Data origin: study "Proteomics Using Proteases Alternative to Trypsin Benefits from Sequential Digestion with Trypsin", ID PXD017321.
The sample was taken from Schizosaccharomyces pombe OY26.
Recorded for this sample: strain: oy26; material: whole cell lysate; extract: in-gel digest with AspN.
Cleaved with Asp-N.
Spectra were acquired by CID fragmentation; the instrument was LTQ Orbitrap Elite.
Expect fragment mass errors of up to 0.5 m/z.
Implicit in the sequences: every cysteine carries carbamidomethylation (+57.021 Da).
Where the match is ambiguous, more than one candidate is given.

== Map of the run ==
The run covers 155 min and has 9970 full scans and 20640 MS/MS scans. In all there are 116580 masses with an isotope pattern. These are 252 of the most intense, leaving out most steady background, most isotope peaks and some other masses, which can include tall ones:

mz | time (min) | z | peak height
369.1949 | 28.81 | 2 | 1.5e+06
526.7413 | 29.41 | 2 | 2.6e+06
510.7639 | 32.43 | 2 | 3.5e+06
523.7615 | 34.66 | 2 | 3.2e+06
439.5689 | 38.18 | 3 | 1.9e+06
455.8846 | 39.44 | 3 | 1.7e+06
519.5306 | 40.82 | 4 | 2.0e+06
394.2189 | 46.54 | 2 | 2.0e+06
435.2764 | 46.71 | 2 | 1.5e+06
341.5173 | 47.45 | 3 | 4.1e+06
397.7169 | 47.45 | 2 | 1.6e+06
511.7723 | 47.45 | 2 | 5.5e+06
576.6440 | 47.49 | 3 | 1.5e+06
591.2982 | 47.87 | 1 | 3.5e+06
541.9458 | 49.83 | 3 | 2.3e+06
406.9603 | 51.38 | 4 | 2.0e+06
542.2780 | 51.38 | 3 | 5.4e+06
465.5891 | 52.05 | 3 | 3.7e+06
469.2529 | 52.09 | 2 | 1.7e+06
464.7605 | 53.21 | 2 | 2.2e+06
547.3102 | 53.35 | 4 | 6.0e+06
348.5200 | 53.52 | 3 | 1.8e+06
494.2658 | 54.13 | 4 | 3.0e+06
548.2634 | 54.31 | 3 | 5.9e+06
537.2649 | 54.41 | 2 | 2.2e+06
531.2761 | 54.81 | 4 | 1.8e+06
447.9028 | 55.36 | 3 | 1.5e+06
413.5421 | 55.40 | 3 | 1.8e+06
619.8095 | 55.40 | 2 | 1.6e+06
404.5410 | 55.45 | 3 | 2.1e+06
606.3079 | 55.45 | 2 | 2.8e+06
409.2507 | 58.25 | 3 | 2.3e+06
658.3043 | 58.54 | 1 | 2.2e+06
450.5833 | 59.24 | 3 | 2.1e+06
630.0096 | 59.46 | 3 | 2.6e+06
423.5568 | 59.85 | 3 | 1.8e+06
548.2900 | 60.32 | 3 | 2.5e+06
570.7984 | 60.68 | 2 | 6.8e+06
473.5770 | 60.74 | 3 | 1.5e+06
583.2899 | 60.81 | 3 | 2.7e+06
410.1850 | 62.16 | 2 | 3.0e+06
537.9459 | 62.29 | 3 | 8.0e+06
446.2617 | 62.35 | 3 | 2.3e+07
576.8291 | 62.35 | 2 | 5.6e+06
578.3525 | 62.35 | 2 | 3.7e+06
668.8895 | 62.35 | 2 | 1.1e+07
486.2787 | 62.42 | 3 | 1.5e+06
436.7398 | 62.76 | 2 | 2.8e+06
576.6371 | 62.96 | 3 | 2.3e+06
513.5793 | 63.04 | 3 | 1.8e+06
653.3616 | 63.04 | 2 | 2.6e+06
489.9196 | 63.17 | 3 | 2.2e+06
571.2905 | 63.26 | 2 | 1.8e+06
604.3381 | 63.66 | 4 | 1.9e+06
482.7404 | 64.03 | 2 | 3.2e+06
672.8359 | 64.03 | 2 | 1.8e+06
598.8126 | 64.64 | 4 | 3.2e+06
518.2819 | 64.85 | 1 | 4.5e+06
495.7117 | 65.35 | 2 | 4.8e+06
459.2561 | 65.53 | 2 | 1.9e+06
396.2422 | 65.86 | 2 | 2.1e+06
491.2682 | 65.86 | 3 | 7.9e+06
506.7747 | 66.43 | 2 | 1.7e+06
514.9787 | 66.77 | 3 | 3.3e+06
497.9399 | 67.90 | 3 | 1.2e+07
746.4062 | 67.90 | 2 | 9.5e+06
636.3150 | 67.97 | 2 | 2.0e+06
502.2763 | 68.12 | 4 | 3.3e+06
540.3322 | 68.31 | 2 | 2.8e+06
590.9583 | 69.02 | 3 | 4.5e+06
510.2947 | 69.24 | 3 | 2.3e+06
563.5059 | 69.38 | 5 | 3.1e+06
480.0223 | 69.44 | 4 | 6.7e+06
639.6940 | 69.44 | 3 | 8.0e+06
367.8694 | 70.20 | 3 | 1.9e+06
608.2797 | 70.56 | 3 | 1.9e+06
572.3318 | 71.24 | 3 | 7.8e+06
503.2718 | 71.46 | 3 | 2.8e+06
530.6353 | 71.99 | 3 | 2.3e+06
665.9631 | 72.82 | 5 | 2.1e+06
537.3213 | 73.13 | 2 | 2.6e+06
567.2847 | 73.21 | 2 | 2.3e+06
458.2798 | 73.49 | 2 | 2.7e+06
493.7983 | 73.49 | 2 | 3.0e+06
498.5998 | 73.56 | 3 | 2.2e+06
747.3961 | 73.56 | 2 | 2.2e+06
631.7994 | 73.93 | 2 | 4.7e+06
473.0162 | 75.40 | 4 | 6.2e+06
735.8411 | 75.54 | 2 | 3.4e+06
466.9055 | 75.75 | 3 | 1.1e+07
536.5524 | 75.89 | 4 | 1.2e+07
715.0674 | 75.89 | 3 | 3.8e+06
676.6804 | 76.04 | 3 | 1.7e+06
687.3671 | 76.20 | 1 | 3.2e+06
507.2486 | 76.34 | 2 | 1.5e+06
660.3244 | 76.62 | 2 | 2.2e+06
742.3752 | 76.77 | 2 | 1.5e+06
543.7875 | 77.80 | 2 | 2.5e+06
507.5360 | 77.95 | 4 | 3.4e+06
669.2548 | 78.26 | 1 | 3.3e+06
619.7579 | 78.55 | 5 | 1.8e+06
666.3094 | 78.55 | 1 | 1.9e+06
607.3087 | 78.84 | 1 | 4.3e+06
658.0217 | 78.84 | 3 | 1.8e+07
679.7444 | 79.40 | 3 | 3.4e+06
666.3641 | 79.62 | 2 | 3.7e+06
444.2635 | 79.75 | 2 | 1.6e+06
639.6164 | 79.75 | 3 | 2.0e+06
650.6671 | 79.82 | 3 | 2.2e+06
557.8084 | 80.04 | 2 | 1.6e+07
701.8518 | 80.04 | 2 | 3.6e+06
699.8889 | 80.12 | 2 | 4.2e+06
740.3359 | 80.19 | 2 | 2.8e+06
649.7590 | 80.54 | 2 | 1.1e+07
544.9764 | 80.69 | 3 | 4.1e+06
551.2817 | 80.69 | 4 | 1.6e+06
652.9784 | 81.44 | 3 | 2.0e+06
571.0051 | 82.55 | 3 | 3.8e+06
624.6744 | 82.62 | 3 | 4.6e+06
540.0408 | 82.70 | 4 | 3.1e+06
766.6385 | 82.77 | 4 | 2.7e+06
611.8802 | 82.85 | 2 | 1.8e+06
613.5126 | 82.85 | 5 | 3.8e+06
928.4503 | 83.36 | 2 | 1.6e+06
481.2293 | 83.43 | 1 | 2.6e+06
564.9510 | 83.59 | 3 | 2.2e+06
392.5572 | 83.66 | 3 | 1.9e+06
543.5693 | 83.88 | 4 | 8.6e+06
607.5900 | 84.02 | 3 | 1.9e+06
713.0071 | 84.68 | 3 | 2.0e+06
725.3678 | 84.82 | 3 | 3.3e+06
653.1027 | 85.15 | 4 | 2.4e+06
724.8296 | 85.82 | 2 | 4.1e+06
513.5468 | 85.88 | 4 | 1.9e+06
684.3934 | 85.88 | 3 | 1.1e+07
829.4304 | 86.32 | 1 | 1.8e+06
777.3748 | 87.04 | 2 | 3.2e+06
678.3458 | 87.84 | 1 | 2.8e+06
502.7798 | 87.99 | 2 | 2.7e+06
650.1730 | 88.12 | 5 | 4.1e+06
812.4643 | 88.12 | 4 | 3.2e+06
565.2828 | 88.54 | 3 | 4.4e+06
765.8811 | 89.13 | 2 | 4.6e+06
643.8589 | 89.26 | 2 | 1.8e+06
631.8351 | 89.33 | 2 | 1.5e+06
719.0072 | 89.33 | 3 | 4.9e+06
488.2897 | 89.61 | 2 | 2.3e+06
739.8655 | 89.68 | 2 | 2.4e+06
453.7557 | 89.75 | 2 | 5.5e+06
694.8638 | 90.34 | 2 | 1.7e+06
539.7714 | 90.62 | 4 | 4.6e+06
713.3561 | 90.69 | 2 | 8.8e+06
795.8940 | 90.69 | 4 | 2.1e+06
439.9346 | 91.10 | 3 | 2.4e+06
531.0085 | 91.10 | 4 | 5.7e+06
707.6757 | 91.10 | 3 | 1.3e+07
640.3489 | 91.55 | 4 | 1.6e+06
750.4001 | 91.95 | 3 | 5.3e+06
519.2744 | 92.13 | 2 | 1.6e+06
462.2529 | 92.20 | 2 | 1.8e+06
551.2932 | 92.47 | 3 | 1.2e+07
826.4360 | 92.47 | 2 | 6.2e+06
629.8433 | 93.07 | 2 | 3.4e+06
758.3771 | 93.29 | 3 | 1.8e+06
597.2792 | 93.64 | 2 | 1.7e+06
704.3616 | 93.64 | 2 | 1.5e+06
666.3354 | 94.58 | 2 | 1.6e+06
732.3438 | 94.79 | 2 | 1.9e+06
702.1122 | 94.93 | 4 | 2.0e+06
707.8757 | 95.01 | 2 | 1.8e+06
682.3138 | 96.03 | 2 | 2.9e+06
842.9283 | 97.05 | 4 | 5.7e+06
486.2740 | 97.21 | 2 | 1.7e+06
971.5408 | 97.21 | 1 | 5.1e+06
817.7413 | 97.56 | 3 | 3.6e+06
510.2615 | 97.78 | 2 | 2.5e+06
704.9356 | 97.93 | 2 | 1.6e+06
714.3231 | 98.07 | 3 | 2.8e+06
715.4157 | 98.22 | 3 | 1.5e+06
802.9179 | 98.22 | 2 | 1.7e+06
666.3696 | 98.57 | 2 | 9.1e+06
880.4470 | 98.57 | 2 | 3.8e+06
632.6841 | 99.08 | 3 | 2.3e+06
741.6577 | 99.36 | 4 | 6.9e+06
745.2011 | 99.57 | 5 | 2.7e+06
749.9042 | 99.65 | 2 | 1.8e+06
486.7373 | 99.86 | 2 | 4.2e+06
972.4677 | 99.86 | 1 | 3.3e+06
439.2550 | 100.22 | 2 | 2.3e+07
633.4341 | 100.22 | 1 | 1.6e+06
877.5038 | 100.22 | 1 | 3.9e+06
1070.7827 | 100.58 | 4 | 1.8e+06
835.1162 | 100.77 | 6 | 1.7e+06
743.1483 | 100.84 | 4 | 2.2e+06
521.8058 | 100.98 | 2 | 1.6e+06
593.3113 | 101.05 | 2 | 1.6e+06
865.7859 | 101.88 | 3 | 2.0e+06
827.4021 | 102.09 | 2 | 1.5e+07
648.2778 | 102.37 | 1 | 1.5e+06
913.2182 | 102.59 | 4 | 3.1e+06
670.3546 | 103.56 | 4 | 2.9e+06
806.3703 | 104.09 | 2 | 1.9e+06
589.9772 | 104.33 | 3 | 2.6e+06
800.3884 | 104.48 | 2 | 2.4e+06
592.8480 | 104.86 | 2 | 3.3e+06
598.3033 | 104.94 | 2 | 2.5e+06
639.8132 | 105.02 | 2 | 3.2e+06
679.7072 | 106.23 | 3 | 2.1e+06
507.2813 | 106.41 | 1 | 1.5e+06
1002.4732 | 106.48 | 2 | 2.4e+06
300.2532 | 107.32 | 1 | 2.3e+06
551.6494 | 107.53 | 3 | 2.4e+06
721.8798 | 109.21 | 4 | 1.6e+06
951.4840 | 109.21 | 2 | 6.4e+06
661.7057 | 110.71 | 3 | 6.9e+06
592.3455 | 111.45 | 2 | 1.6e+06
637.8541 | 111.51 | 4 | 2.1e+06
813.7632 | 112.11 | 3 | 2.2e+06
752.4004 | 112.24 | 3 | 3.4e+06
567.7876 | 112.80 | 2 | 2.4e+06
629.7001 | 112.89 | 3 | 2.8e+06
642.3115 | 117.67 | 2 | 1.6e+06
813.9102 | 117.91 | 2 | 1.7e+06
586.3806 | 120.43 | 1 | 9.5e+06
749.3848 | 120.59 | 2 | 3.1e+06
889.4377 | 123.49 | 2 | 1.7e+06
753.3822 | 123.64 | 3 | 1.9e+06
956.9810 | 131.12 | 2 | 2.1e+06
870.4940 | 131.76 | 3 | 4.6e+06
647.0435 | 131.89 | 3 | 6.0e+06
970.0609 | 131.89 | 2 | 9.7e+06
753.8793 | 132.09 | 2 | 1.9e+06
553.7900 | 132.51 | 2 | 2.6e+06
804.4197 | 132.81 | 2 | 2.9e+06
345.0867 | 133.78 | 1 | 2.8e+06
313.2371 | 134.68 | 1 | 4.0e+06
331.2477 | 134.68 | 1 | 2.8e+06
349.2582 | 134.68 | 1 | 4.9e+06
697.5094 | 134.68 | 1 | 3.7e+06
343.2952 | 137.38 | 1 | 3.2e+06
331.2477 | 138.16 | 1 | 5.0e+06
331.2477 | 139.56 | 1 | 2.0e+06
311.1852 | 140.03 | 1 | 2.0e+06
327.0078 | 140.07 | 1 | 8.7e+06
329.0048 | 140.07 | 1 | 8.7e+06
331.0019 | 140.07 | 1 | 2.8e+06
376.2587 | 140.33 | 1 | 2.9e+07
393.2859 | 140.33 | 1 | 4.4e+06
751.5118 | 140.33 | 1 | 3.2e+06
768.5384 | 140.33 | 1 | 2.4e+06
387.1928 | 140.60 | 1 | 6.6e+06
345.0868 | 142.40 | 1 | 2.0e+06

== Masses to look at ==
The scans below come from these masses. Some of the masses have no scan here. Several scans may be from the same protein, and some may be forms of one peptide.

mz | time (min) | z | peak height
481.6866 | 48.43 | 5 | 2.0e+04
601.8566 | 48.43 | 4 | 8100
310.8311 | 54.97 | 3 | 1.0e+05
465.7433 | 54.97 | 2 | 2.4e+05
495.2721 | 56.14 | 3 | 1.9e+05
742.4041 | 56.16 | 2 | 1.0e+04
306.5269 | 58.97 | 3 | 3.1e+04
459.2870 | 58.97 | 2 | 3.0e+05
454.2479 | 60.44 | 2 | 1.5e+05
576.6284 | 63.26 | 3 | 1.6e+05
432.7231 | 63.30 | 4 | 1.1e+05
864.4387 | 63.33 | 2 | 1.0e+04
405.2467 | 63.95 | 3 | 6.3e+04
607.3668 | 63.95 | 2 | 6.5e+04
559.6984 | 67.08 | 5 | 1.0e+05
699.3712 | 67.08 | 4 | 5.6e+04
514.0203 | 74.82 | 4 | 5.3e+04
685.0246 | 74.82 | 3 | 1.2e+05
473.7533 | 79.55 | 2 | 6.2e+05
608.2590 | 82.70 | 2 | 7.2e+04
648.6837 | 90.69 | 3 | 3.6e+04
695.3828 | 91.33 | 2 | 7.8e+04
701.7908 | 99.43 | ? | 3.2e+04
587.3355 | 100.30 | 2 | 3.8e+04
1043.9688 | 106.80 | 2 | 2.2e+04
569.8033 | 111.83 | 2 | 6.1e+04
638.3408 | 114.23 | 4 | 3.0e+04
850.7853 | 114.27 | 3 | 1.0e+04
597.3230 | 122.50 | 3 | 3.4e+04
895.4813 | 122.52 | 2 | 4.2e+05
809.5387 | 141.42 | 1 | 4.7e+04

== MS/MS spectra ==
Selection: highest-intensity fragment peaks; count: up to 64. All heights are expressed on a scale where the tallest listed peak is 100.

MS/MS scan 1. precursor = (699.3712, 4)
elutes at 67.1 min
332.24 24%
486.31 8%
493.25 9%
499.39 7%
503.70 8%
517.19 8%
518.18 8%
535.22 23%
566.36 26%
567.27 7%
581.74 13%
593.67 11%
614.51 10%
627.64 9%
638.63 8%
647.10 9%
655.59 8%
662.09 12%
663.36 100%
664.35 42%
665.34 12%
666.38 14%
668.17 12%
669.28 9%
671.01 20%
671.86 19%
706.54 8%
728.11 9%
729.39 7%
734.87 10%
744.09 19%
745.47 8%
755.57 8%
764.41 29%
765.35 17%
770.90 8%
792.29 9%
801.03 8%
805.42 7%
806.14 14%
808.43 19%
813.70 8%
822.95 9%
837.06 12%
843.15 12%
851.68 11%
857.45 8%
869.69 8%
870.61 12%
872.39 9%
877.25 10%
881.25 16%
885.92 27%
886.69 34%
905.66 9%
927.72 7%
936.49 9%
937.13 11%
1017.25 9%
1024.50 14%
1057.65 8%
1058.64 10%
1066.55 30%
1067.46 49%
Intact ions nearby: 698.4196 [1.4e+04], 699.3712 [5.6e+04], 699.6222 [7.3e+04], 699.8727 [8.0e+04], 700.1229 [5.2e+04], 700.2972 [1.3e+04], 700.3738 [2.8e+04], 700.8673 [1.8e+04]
Fragment annotation:
y5 566.36
y6 663.36
y7 764.41
y8 927.72
y9 1024.50
y12 2+ 662.09
y15 2+ 805.42
y17 2+ 905.66
b4 486.31
b7 857.45
b8 2+ 493.25
b14 2+ 801.03
b16 2+ 885.92
b19 2+ 1066.55
b19-H2O 2+ 1057.65
y5 13C 567.27
y6 13C 664.35
y7 13C 765.35
Peptide candidates: {"DEKIQKDKAEAESKGLPYTPPLSLH": "very high"}

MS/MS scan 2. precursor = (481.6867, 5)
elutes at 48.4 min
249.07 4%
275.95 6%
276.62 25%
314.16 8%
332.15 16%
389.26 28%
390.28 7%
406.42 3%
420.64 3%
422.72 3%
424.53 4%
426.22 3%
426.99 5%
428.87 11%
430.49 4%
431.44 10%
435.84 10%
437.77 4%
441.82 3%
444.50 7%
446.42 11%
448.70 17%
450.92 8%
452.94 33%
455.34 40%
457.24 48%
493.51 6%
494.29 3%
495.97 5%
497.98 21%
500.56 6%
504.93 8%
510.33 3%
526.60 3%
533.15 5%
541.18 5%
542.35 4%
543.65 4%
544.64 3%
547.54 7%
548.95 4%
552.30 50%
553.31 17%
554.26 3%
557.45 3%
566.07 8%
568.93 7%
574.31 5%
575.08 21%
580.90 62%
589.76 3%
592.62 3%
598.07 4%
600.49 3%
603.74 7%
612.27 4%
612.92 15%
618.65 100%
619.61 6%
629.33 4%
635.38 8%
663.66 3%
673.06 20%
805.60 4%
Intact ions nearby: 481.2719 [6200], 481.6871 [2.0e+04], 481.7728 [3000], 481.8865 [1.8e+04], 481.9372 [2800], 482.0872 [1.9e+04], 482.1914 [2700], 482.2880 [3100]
Fragment annotation:
y3 389.26
y4 552.30
y4 2+ 276.62
b16 3+ 580.90
b17 3+ 618.65
y3 13C 390.28
y4 13C 553.31
Peptide candidates: {"DKKLGKAIVQKRDGTTLYLTR": "high"}

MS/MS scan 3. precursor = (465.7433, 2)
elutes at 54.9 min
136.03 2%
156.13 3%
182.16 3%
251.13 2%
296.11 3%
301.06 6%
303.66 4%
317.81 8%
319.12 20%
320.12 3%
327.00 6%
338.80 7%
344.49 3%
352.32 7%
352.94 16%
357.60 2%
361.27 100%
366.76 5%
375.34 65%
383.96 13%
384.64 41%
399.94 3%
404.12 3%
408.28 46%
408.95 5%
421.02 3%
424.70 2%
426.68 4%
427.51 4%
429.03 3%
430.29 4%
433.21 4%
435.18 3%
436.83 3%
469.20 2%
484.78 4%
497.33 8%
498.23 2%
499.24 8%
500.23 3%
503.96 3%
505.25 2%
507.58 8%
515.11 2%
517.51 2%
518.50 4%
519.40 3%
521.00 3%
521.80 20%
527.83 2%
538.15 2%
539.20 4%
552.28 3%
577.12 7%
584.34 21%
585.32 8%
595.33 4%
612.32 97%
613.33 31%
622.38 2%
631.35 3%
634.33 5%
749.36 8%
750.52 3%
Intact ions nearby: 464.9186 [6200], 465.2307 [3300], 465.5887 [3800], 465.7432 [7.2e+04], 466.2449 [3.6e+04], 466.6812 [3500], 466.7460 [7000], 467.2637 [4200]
Fragment annotation:
y1 182.16
y2 319.12
y6 2+ 408.28
b4 499.24
b5 612.32
b6 749.36
b6 2+ 375.34
y2-H2O 301.06
b5-NH3 595.33
a5 584.34
immonium Y 136.03
b4 13C 500.23
b5 13C 613.33
b6 13C 750.52
Peptide candidates: {"DRLNIHY": "high", "IDRLNHY": "very low"}
Different peptides fit this precursor.

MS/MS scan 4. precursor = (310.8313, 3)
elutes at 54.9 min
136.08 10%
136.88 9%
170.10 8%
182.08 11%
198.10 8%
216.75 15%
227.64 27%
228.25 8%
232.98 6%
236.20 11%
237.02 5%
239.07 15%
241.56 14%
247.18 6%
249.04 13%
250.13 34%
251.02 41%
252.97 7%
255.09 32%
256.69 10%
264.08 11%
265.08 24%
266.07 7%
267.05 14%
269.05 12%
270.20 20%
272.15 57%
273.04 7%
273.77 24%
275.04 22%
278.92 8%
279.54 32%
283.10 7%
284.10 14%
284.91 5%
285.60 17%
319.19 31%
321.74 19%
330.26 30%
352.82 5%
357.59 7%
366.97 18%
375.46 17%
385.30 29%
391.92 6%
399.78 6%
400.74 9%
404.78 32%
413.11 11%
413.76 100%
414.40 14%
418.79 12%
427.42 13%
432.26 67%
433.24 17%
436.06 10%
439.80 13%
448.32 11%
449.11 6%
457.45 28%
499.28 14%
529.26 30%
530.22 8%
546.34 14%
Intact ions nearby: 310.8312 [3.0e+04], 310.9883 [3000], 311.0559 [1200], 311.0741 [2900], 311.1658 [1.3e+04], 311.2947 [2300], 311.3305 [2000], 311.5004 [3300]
Same neutral mass as scan 3, in a different charge state and at about the same time. Shared peaks include scan 3's b4, b6 2+, y1 and y2.
Fragment annotation:
y1 182.08
y2 319.19
y3 432.26
y4 546.34
y4 2+ 273.77
y5 2+ 330.26
b2 272.15
b3 385.30
b4 499.28
b4 2+ 250.13
b6 2+ 375.46
immonium Y 136.08
y3 13C 433.24
Peptide candidates: {"DRLNIHY": "very high"}

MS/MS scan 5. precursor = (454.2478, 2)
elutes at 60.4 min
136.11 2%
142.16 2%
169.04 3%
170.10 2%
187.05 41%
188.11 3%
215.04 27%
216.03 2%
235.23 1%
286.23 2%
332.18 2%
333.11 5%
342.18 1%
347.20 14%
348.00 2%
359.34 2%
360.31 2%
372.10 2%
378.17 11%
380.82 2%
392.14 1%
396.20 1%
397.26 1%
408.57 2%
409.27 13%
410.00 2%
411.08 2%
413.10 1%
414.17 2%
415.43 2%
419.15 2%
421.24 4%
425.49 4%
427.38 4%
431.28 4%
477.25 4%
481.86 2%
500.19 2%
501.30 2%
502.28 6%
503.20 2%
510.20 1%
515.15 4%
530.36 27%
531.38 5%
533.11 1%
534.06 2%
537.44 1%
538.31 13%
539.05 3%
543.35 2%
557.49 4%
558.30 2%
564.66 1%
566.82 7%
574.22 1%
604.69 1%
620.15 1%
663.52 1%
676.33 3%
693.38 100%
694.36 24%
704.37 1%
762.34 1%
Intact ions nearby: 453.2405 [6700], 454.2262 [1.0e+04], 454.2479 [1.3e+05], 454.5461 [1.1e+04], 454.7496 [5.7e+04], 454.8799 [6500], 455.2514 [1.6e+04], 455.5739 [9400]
Fragment annotation:
y4 431.28
y5 530.36
y6 693.38
y6 2+ 347.20
b2 215.04
b3 378.17
b4 477.25
a2 187.05
y5 13C 531.38
y6 13C 694.36
Peptide candidates: {"DVYVKVNA": "very high"}

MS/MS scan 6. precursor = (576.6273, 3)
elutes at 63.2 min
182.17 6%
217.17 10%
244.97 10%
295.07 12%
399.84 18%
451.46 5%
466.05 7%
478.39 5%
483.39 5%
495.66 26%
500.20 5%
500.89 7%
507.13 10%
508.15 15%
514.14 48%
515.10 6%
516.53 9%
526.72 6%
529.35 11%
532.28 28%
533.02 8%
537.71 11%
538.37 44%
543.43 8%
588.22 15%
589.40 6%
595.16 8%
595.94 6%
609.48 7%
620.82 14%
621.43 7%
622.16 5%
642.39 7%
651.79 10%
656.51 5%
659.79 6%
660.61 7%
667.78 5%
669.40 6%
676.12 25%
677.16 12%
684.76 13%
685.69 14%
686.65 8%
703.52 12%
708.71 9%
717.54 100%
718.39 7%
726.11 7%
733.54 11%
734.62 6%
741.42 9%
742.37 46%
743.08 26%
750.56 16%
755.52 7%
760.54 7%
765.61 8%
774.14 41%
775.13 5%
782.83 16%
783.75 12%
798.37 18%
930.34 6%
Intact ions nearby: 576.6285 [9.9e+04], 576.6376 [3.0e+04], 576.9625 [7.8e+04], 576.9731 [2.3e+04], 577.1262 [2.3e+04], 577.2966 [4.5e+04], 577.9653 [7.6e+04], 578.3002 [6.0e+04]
Fragment annotation:
y1 182.17
y2 295.07
y4 588.22
y6 798.37
y8 2+ 500.20
y10 2+ 620.82
y11 2+ 684.76
y12 2+ 742.37
y13 3+ 538.37
b2 244.97
b8 930.34
b9 2+ 514.14
b12 2+ 717.54
b13 2+ 774.14
b13 3+ 516.53
y12-H2O 2+ 733.54
y6 2+ or b7-H2O 2+ 399.84
y4 13C 589.40
Peptide candidates: {"DEDQLKSNPIRHLY": "very high"}

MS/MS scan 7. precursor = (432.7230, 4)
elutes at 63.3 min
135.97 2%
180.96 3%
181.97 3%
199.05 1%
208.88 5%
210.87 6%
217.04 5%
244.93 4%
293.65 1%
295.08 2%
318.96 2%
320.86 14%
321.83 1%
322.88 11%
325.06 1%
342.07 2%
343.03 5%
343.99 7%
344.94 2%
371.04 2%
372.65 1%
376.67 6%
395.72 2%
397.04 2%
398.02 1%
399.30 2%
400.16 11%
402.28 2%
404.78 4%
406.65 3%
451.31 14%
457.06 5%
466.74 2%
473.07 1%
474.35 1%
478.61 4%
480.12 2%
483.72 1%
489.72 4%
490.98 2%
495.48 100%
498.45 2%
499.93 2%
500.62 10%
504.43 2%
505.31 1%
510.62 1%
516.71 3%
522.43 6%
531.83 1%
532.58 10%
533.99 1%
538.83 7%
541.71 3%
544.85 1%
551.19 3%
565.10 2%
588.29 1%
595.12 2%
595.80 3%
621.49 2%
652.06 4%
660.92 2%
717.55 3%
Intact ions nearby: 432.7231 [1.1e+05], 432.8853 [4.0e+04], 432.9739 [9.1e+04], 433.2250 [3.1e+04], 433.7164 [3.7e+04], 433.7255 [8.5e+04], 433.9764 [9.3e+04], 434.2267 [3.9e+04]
Fragment annotation:
y8 2+ 500.62
y12 3+ 495.48
b12 2+ 717.55
b3-H2O 342.07
y11-H2O 3+ or y11-NH3 3+ 451.31
Peptide candidates: {"DEDQLKSNPIRHLY": "very high"}

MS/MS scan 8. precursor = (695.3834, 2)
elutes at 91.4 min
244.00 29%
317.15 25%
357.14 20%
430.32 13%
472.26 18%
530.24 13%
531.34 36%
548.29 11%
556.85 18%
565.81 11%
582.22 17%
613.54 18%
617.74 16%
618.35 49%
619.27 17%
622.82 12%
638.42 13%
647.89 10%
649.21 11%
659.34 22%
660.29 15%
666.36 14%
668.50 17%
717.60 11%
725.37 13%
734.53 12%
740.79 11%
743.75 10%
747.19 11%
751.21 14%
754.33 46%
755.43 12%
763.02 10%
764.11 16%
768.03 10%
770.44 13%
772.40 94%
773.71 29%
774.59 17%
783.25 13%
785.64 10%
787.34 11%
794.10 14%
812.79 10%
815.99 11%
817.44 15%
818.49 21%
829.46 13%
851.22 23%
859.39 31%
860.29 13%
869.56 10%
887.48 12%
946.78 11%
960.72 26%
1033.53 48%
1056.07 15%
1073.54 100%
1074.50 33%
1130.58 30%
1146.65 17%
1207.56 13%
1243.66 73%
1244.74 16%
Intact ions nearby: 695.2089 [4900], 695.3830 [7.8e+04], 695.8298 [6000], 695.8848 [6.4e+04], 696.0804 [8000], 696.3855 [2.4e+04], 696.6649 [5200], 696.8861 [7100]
Fragment annotation:
y3 317.15
y4 430.32
y5 531.34
y6 618.35
y8 818.49
y10 1033.53
y11 1146.65
b2 244.00
b3 357.14
b6 659.34
b7 772.40
b8 859.39
b10 1073.54
b11 1130.58
b12 1243.66
b7-H2O 754.33
y6 13C 619.27
b7-H2O 13C 755.43
b8 13C 860.29
b10 13C 1074.50
b12 13C 1244.74
Peptide candidates: {"DQISKSLSTLGLQ": "very high"}

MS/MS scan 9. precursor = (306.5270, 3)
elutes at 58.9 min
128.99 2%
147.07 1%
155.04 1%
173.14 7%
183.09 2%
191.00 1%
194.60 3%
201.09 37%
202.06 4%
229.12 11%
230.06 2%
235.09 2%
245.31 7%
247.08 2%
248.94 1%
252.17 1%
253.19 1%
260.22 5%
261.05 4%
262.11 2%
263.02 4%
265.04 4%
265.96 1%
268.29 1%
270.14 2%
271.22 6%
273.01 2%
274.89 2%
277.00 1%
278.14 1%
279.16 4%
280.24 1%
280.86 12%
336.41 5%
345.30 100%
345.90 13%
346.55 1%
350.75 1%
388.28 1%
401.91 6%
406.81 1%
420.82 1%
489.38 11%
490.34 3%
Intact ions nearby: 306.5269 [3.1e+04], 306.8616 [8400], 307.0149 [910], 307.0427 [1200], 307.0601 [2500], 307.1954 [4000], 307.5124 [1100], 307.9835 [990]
Fragment annotation:
y2 260.22
y4 489.38
y4 2+ 245.31
y6 2+ 345.30
y7 2+ 401.91
b2 229.12
a2 201.09
y4 13C 490.34
Peptide candidates: {"DLSITKLK": "very high"}

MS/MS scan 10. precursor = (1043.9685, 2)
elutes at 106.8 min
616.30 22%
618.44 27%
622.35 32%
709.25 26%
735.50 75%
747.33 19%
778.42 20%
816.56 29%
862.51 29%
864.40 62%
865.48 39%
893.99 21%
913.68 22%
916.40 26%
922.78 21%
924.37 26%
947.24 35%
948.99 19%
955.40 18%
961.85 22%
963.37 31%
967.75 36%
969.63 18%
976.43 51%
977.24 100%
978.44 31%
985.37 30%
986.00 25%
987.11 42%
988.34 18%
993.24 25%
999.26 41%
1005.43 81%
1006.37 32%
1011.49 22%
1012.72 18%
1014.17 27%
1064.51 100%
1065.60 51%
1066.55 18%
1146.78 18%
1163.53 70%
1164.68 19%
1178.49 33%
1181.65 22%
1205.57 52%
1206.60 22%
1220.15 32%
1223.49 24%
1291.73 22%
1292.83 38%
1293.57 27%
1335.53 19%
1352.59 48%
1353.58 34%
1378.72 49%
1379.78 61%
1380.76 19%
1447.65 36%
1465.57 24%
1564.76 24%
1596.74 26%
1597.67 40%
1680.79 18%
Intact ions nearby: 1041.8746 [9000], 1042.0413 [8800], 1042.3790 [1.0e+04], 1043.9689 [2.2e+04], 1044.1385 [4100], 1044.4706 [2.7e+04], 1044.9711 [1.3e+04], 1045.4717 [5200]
Fragment annotation:
y5 622.35
y6 735.50
y7 864.40
y9 1064.51
y10 1163.53
y11 1291.73
y12 1378.72
y14 1564.76
b6 709.25
b8 924.37
b11 1223.49
b12 1352.59
b13 1465.57
b14 1596.74
b7-H2O 778.42
b12-NH3 1335.53
b13-H2O 1447.65
y7 13C 865.48
y9 13C 1065.60
y10 13C 1164.68
b12 13C 1353.58
Peptide candidates: {"DEYDGESQVSLELMNKMV": "very high"}

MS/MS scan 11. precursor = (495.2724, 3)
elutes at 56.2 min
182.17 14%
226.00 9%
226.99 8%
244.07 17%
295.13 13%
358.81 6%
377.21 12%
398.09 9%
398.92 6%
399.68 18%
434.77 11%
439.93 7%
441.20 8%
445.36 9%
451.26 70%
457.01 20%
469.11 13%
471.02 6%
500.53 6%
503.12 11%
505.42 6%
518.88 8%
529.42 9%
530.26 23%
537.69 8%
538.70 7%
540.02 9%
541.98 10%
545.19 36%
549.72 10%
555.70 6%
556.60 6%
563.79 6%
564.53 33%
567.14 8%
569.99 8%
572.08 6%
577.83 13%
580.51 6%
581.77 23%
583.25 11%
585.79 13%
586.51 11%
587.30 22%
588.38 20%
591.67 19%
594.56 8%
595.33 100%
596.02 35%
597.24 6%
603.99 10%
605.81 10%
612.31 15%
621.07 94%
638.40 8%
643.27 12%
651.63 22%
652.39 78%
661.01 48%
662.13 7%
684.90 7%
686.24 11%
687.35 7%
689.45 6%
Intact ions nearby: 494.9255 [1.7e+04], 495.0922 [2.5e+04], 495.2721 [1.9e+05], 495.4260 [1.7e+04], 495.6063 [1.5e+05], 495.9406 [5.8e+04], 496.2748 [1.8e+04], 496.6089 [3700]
Relative to scan 6, this peptide measures about 244.06 Da lighter. Recurring here: that scan's y1, y2, y8 2+, y10 2+ and y11 2+. Moved by the same mass, divided by the ion's charge: scan 6's b8 to 686.24 (b6 here), b12 2+ to 595.33 (b10 2+ here).
Fragment annotation:
y1 182.17
y2 295.13
y6 2+ 399.68
y8 2+ 500.53
y9 2+ 564.53
y10 2+ 621.07
y11 2+ 684.90
b2 244.07
b6 686.24
b10 2+ 595.33
b2-H2O 226.00
y7 2+ or y11 3+ 457.01
Peptide candidates: {"DQLKSNPIRHLY": "very high"}

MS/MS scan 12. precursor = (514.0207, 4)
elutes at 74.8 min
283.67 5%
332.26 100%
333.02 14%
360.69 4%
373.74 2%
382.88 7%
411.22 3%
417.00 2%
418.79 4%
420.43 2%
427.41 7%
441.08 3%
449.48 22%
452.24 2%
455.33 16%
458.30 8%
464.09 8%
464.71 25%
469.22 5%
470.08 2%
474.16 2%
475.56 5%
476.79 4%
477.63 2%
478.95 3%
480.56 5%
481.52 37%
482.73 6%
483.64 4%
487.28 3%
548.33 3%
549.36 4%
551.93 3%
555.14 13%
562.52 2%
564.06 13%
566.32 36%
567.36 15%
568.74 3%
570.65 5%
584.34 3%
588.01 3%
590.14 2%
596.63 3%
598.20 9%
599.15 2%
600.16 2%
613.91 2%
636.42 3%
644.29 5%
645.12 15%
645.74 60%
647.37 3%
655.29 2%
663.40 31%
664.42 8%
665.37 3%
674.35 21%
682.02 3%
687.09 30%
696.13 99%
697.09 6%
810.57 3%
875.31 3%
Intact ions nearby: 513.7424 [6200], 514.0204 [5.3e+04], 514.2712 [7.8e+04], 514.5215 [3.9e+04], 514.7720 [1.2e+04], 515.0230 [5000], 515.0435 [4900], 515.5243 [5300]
Compared with scan 1, this peptide measures about 741.40 Da lighter. Recurring here: that scan's y5 and y6. Shifted by that mass, divided by the ion's charge: scan 1's b19 2+ to 696.13 (b13 2+ here).
Fragment annotation:
y4 469.22
y5 566.32
y6 663.40
y6 2+ 332.26
b6 644.29
b11 2+ 564.06
b12 2+ 645.74
b13 2+ 696.13
b13-H2O 2+ 687.09
b11-H2O 2+ or b11-NH3 2+ 555.14
y11 2+ or y17-H2O 3+ 598.20
y4 13C 470.08
y5 13C 567.36
y6 13C 664.42
Peptide candidates: {"DKAEAESKGLPYTPPLSLH": "high"}

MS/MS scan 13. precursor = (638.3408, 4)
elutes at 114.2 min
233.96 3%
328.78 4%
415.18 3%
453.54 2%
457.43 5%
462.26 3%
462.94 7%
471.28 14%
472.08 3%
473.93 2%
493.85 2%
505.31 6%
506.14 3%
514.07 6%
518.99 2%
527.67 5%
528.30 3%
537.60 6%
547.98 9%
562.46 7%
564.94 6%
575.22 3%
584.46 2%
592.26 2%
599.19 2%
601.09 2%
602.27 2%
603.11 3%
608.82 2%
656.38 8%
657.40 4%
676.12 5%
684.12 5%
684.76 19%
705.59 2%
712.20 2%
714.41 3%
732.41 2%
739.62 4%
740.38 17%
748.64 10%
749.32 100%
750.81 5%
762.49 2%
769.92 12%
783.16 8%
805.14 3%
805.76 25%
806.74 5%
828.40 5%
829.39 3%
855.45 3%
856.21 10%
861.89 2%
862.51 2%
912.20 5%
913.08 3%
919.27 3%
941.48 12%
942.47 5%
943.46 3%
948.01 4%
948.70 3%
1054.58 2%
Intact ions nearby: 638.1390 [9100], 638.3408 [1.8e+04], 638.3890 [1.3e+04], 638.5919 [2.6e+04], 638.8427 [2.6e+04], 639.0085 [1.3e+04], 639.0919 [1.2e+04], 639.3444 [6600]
Fragment annotation:
y11 2+ 562.46
y13 2+ 684.76
y14 2+ 749.32
y15 2+ 805.76
b7 828.40
b8 941.48
b8 2+ 471.28
b9 1054.58
b7 13C 829.39
b8 13C 942.47
Peptide candidates: {"DELRSLNLIEEDGGALLIDLSKH": "very high"}

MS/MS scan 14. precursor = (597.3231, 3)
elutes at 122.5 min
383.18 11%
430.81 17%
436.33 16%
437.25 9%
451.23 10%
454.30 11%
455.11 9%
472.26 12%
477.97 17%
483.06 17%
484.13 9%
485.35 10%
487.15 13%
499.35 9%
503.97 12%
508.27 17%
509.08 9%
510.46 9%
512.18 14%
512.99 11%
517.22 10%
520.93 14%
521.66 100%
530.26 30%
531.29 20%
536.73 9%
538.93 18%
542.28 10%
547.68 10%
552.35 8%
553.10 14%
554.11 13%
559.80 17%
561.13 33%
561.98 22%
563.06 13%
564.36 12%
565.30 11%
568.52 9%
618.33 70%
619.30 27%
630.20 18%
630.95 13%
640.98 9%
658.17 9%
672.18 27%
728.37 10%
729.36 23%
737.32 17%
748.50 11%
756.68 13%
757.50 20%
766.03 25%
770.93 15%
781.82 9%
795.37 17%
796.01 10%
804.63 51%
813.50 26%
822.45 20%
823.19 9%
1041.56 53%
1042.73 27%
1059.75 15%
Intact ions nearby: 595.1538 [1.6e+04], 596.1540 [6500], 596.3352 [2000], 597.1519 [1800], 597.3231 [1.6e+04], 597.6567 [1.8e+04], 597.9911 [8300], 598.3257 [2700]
Fragment annotation:
y6 618.33
y10 2+ 517.22
b10 2+ 530.26
b14 2+ 737.32
b15 2+ 766.03
b16 2+ 822.45
b4-H2O 383.18
b10-H2O 1041.56
b10-H2O 2+ or b10-NH3 2+ 521.66
y6 13C 619.30
b10-H2O 13C 1042.73
Peptide candidates: {"[+42.0106]-ATSVDQISKSLSTLGLQ": "very high"}

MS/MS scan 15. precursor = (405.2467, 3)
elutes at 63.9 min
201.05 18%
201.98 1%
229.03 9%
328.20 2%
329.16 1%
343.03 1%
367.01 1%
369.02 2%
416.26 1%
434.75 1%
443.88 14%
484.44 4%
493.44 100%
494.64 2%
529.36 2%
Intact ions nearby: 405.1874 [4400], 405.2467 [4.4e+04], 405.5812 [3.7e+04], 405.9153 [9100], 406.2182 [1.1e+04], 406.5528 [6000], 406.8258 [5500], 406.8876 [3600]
Fragment annotation:
y4 529.36
y8 2+ 443.88
y9 2+ 493.44
b2 229.03
y9-H2O 2+ 484.44
a2 201.05
Peptide candidates: {"DIVGKTAIRIQ": "high"}

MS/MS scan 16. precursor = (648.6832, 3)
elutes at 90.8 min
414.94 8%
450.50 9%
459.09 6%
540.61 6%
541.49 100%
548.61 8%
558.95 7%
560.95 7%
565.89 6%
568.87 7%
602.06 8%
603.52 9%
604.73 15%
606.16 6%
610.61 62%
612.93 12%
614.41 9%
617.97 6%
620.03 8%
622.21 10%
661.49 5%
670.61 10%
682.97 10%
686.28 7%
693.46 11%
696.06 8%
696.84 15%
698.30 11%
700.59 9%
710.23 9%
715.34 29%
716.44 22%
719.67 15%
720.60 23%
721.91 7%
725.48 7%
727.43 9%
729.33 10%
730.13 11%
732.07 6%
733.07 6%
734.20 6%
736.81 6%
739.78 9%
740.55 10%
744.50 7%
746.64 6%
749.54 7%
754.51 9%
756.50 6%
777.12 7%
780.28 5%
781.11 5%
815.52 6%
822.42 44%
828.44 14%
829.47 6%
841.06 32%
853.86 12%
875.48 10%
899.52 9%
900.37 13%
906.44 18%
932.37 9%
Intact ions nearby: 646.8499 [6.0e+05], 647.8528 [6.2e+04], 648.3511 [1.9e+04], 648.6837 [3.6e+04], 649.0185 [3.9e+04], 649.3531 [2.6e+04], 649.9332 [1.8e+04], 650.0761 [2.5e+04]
Fragment annotation:
y6 715.34
y7 828.44
y7 2+ 414.94
y8 899.52
y8 2+ 450.50
y13 2+ 729.33
y15 2+ 822.42
y16 3+ 610.61
b8 932.37
b10 2+ 558.95
b13 2+ 725.48
b15 2+ 853.86
y6-NH3 698.30
y7 13C 829.47
Peptide candidates: {"DWGKQFGLLAIGYKKYG": "very high"}

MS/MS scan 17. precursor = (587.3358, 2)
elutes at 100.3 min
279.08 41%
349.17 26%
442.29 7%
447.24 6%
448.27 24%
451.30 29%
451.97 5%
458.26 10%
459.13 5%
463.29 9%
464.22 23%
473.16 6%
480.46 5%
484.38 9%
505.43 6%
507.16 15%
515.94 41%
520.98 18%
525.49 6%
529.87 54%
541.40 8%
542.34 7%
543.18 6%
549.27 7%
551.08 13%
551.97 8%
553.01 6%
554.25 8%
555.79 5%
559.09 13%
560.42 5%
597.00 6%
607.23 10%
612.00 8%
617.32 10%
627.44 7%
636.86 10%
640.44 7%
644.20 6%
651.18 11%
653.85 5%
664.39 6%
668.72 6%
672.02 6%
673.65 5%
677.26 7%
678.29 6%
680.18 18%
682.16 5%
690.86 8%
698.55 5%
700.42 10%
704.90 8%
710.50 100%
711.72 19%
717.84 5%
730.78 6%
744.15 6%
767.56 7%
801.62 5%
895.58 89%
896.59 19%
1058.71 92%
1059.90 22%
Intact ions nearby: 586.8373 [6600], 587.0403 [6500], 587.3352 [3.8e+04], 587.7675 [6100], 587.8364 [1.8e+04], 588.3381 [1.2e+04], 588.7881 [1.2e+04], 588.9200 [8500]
Fragment annotation:
y2 279.08
y4 464.22
y9 1058.71
b4 484.38
b6 710.50
b7 767.56
b8 895.58
b8 2+ 448.27
y4-NH3 447.24
y9 2+ or b9 2+ 529.87
b8 13C 896.59
y9 13C 1059.90
Peptide candidates: {"DLVRLLGQYP": "high", "LDVRLLGQYP": "very low"}
These differ by one swap of neighbours.

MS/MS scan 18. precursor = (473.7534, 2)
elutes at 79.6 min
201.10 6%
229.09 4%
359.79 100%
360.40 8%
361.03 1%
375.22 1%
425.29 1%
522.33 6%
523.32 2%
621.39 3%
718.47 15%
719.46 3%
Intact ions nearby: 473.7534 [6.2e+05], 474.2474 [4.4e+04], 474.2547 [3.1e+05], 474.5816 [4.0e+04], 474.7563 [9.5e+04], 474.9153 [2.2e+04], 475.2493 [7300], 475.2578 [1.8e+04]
Fragment annotation:
y3 375.22
y4 522.33
y5 621.39
y6 718.47
y6 2+ 359.79
b2 229.09
b4 425.29
y4 13C 523.32
y6 13C 719.46
Peptide candidates: {"DLPVFREA": "very high"}

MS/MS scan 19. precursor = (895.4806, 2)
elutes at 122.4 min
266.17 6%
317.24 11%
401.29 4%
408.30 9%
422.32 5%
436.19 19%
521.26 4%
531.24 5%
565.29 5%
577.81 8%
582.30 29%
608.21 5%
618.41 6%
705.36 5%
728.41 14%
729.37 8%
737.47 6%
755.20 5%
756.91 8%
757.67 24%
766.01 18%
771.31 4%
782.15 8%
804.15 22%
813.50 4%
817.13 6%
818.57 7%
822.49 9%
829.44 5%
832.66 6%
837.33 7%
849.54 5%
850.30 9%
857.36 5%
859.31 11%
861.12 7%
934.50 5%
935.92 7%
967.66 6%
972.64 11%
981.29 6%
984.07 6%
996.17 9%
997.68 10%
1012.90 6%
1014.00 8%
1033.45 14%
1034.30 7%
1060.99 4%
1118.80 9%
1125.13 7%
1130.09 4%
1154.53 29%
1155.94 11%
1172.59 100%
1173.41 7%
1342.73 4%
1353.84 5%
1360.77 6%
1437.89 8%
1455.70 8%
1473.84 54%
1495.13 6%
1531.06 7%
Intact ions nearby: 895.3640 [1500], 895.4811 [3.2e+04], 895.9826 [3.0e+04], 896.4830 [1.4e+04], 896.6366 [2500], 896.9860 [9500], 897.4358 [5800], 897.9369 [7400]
Same neutral mass as scan 14, in a different charge state and at about the same time. The peaks in common include scan 14's b15 2+, b16 2+ and y6.
Fragment annotation:
y3 317.24
y5 531.24
y6 618.41
y8 818.57
y10 1033.45
b4 401.29
b9 972.64
b11 1172.59
b13 1360.77
b14 1473.84
b15 2+ 766.01
b16 2+ 822.49
b11-H2O 1154.53
b13-H2O 1342.73
b14-H2O 1455.70
y10 13C 1034.30
b11 13C 1173.41
Peptide candidates: {"[+42.0106]-ATSVDQISKSLSTLGLQ": "very high"}

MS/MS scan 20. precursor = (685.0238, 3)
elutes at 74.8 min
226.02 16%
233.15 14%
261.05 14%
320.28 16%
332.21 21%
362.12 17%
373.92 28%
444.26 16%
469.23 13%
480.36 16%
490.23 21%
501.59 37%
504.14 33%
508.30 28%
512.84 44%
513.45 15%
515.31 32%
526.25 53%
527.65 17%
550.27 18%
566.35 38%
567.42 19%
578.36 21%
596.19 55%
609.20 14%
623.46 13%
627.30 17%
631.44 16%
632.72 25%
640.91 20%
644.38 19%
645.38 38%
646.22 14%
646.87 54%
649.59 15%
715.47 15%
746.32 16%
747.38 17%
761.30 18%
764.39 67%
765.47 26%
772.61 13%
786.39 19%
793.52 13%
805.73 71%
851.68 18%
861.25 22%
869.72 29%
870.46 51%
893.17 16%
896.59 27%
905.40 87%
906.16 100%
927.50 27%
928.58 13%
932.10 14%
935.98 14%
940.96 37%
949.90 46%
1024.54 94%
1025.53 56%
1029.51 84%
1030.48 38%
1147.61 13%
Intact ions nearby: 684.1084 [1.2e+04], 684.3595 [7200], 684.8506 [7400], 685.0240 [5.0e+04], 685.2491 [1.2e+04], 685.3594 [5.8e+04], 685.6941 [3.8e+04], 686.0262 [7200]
Same neutral mass as scan 12, in a different charge state and at about the same time. Recurring here: that scan's b6, b12 2+, y4, y5 and y6 2+.
Fragment annotation:
y4 469.23
y5 566.35
y6 2+ 332.21
y7 764.39
y8 927.50
y9 1024.54
y9 2+ 512.84
y15 2+ 805.73
y17 2+ 905.40
y18 3+ 646.87
b4 444.26
b6 644.38
b10 1029.51
b12 2+ 645.38
b17 2+ 893.17
b18 2+ 949.90
y17-H2O 2+ 896.59
b6-NH3 627.30
b10 2+ or b5 515.31
y7 13C 765.47
y8 13C 928.58
y9 13C 1025.53
b10 13C 1030.48
Peptide candidates: {"DKAEAESKGLPYTPPLSLH": "very high"}

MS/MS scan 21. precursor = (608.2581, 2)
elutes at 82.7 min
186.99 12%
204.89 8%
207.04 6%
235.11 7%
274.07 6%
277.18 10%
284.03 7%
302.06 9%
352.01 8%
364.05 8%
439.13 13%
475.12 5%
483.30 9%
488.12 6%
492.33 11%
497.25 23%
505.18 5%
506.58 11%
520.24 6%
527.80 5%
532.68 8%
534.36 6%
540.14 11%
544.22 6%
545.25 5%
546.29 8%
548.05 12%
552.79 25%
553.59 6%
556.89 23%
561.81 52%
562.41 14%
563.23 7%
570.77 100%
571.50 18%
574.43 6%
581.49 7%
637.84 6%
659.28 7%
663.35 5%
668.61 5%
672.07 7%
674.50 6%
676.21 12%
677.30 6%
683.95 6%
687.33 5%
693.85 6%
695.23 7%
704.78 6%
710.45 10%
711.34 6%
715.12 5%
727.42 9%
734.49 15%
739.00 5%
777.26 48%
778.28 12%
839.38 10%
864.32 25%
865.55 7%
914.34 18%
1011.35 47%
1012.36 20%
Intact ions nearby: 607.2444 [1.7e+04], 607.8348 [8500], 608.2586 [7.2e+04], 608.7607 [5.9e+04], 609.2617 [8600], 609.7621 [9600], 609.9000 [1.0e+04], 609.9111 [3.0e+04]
Fragment annotation:
y2 204.89
y3 352.01
y4 439.13
y5 540.14
y8 914.34
b2 302.06
b5 676.21
b6 777.26
b7 864.32
b8 1011.35
b9 2+ 570.77
y2-H2O 186.99
b2-H2O 284.03
b5-NH3 659.28
b9-H2O 2+ 561.81
a2 274.07
b5 13C 677.30
b6 13C 778.28
b8 13C 1012.36
Peptide candidates: {"DWSRMTSFEG": "very high"}

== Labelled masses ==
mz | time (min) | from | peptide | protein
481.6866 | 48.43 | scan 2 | DKKLGKAIVQKRDGTTLYLTR | mrs1
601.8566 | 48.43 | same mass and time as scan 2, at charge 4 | DKKLGKAIVQKRDGTTLYLTR | mrs1
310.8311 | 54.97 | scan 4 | DRLNIHY | mrs1
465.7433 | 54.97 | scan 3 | DRLNIHY | mrs1
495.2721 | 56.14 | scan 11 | DQLKSNPIRHLY | mrs1
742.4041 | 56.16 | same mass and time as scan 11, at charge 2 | DQLKSNPIRHLY | mrs1
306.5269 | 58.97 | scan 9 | DLSITKLK | mrs1
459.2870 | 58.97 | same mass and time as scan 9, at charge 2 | DLSITKLK | mrs1
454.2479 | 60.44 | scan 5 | DVYVKVNA | mrs1
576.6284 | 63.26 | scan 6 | DEDQLKSNPIRHLY | mrs1
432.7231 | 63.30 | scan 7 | DEDQLKSNPIRHLY | mrs1
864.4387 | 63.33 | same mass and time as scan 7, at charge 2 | DEDQLKSNPIRHLY | mrs1
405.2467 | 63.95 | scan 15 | DIVGKTAIRIQ | mrs1
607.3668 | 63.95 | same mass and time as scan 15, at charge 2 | DIVGKTAIRIQ | mrs1
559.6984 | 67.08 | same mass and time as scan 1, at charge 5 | DEKIQKDKAEAESKGLPYTPPLSLH | mrs1
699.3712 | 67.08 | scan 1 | DEKIQKDKAEAESKGLPYTPPLSLH | mrs1
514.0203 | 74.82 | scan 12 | DKAEAESKGLPYTPPLSLH | mrs1
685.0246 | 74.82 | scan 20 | DKAEAESKGLPYTPPLSLH | mrs1
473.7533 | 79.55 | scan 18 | DLPVFREA | mrs1
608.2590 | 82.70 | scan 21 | DWSRMTSFEG | mrs1
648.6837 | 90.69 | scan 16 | DWGKQFGLLAIGYKKYG | mrs1
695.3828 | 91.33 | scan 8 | DQISKSLSTLGLQ | mrs1
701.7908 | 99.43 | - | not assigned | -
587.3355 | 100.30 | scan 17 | DLVRLLGQYP | mrs1
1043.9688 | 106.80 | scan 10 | DEYDGESQVSLELMNKMV | mrs1
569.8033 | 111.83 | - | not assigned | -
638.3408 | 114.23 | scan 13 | DELRSLNLIEEDGGALLIDLSKH | mrs1
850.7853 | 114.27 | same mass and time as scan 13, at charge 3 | DELRSLNLIEEDGGALLIDLSKH | mrs1
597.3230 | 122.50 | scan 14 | [+42.0106]-ATSVDQISKSLSTLGLQ | mrs1
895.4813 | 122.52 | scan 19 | [+42.0106]-ATSVDQISKSLSTLGLQ | mrs1
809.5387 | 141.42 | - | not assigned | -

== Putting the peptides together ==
- Scans 1, 2, 3, 4, 5, 6, 7, 8, 9, 10, 11, 12, 13, 14, 15, 16, 17, 18, 19, 20 and 21: 17 peptides of Probable arginine--tRNA ligase, cytoplasmic (mrs1, O74781). These scans cover residues 2-26, 189-227, 233-257, 283-290, 294-362, 463-473, 486-495 and 537-546 of its 618 residues.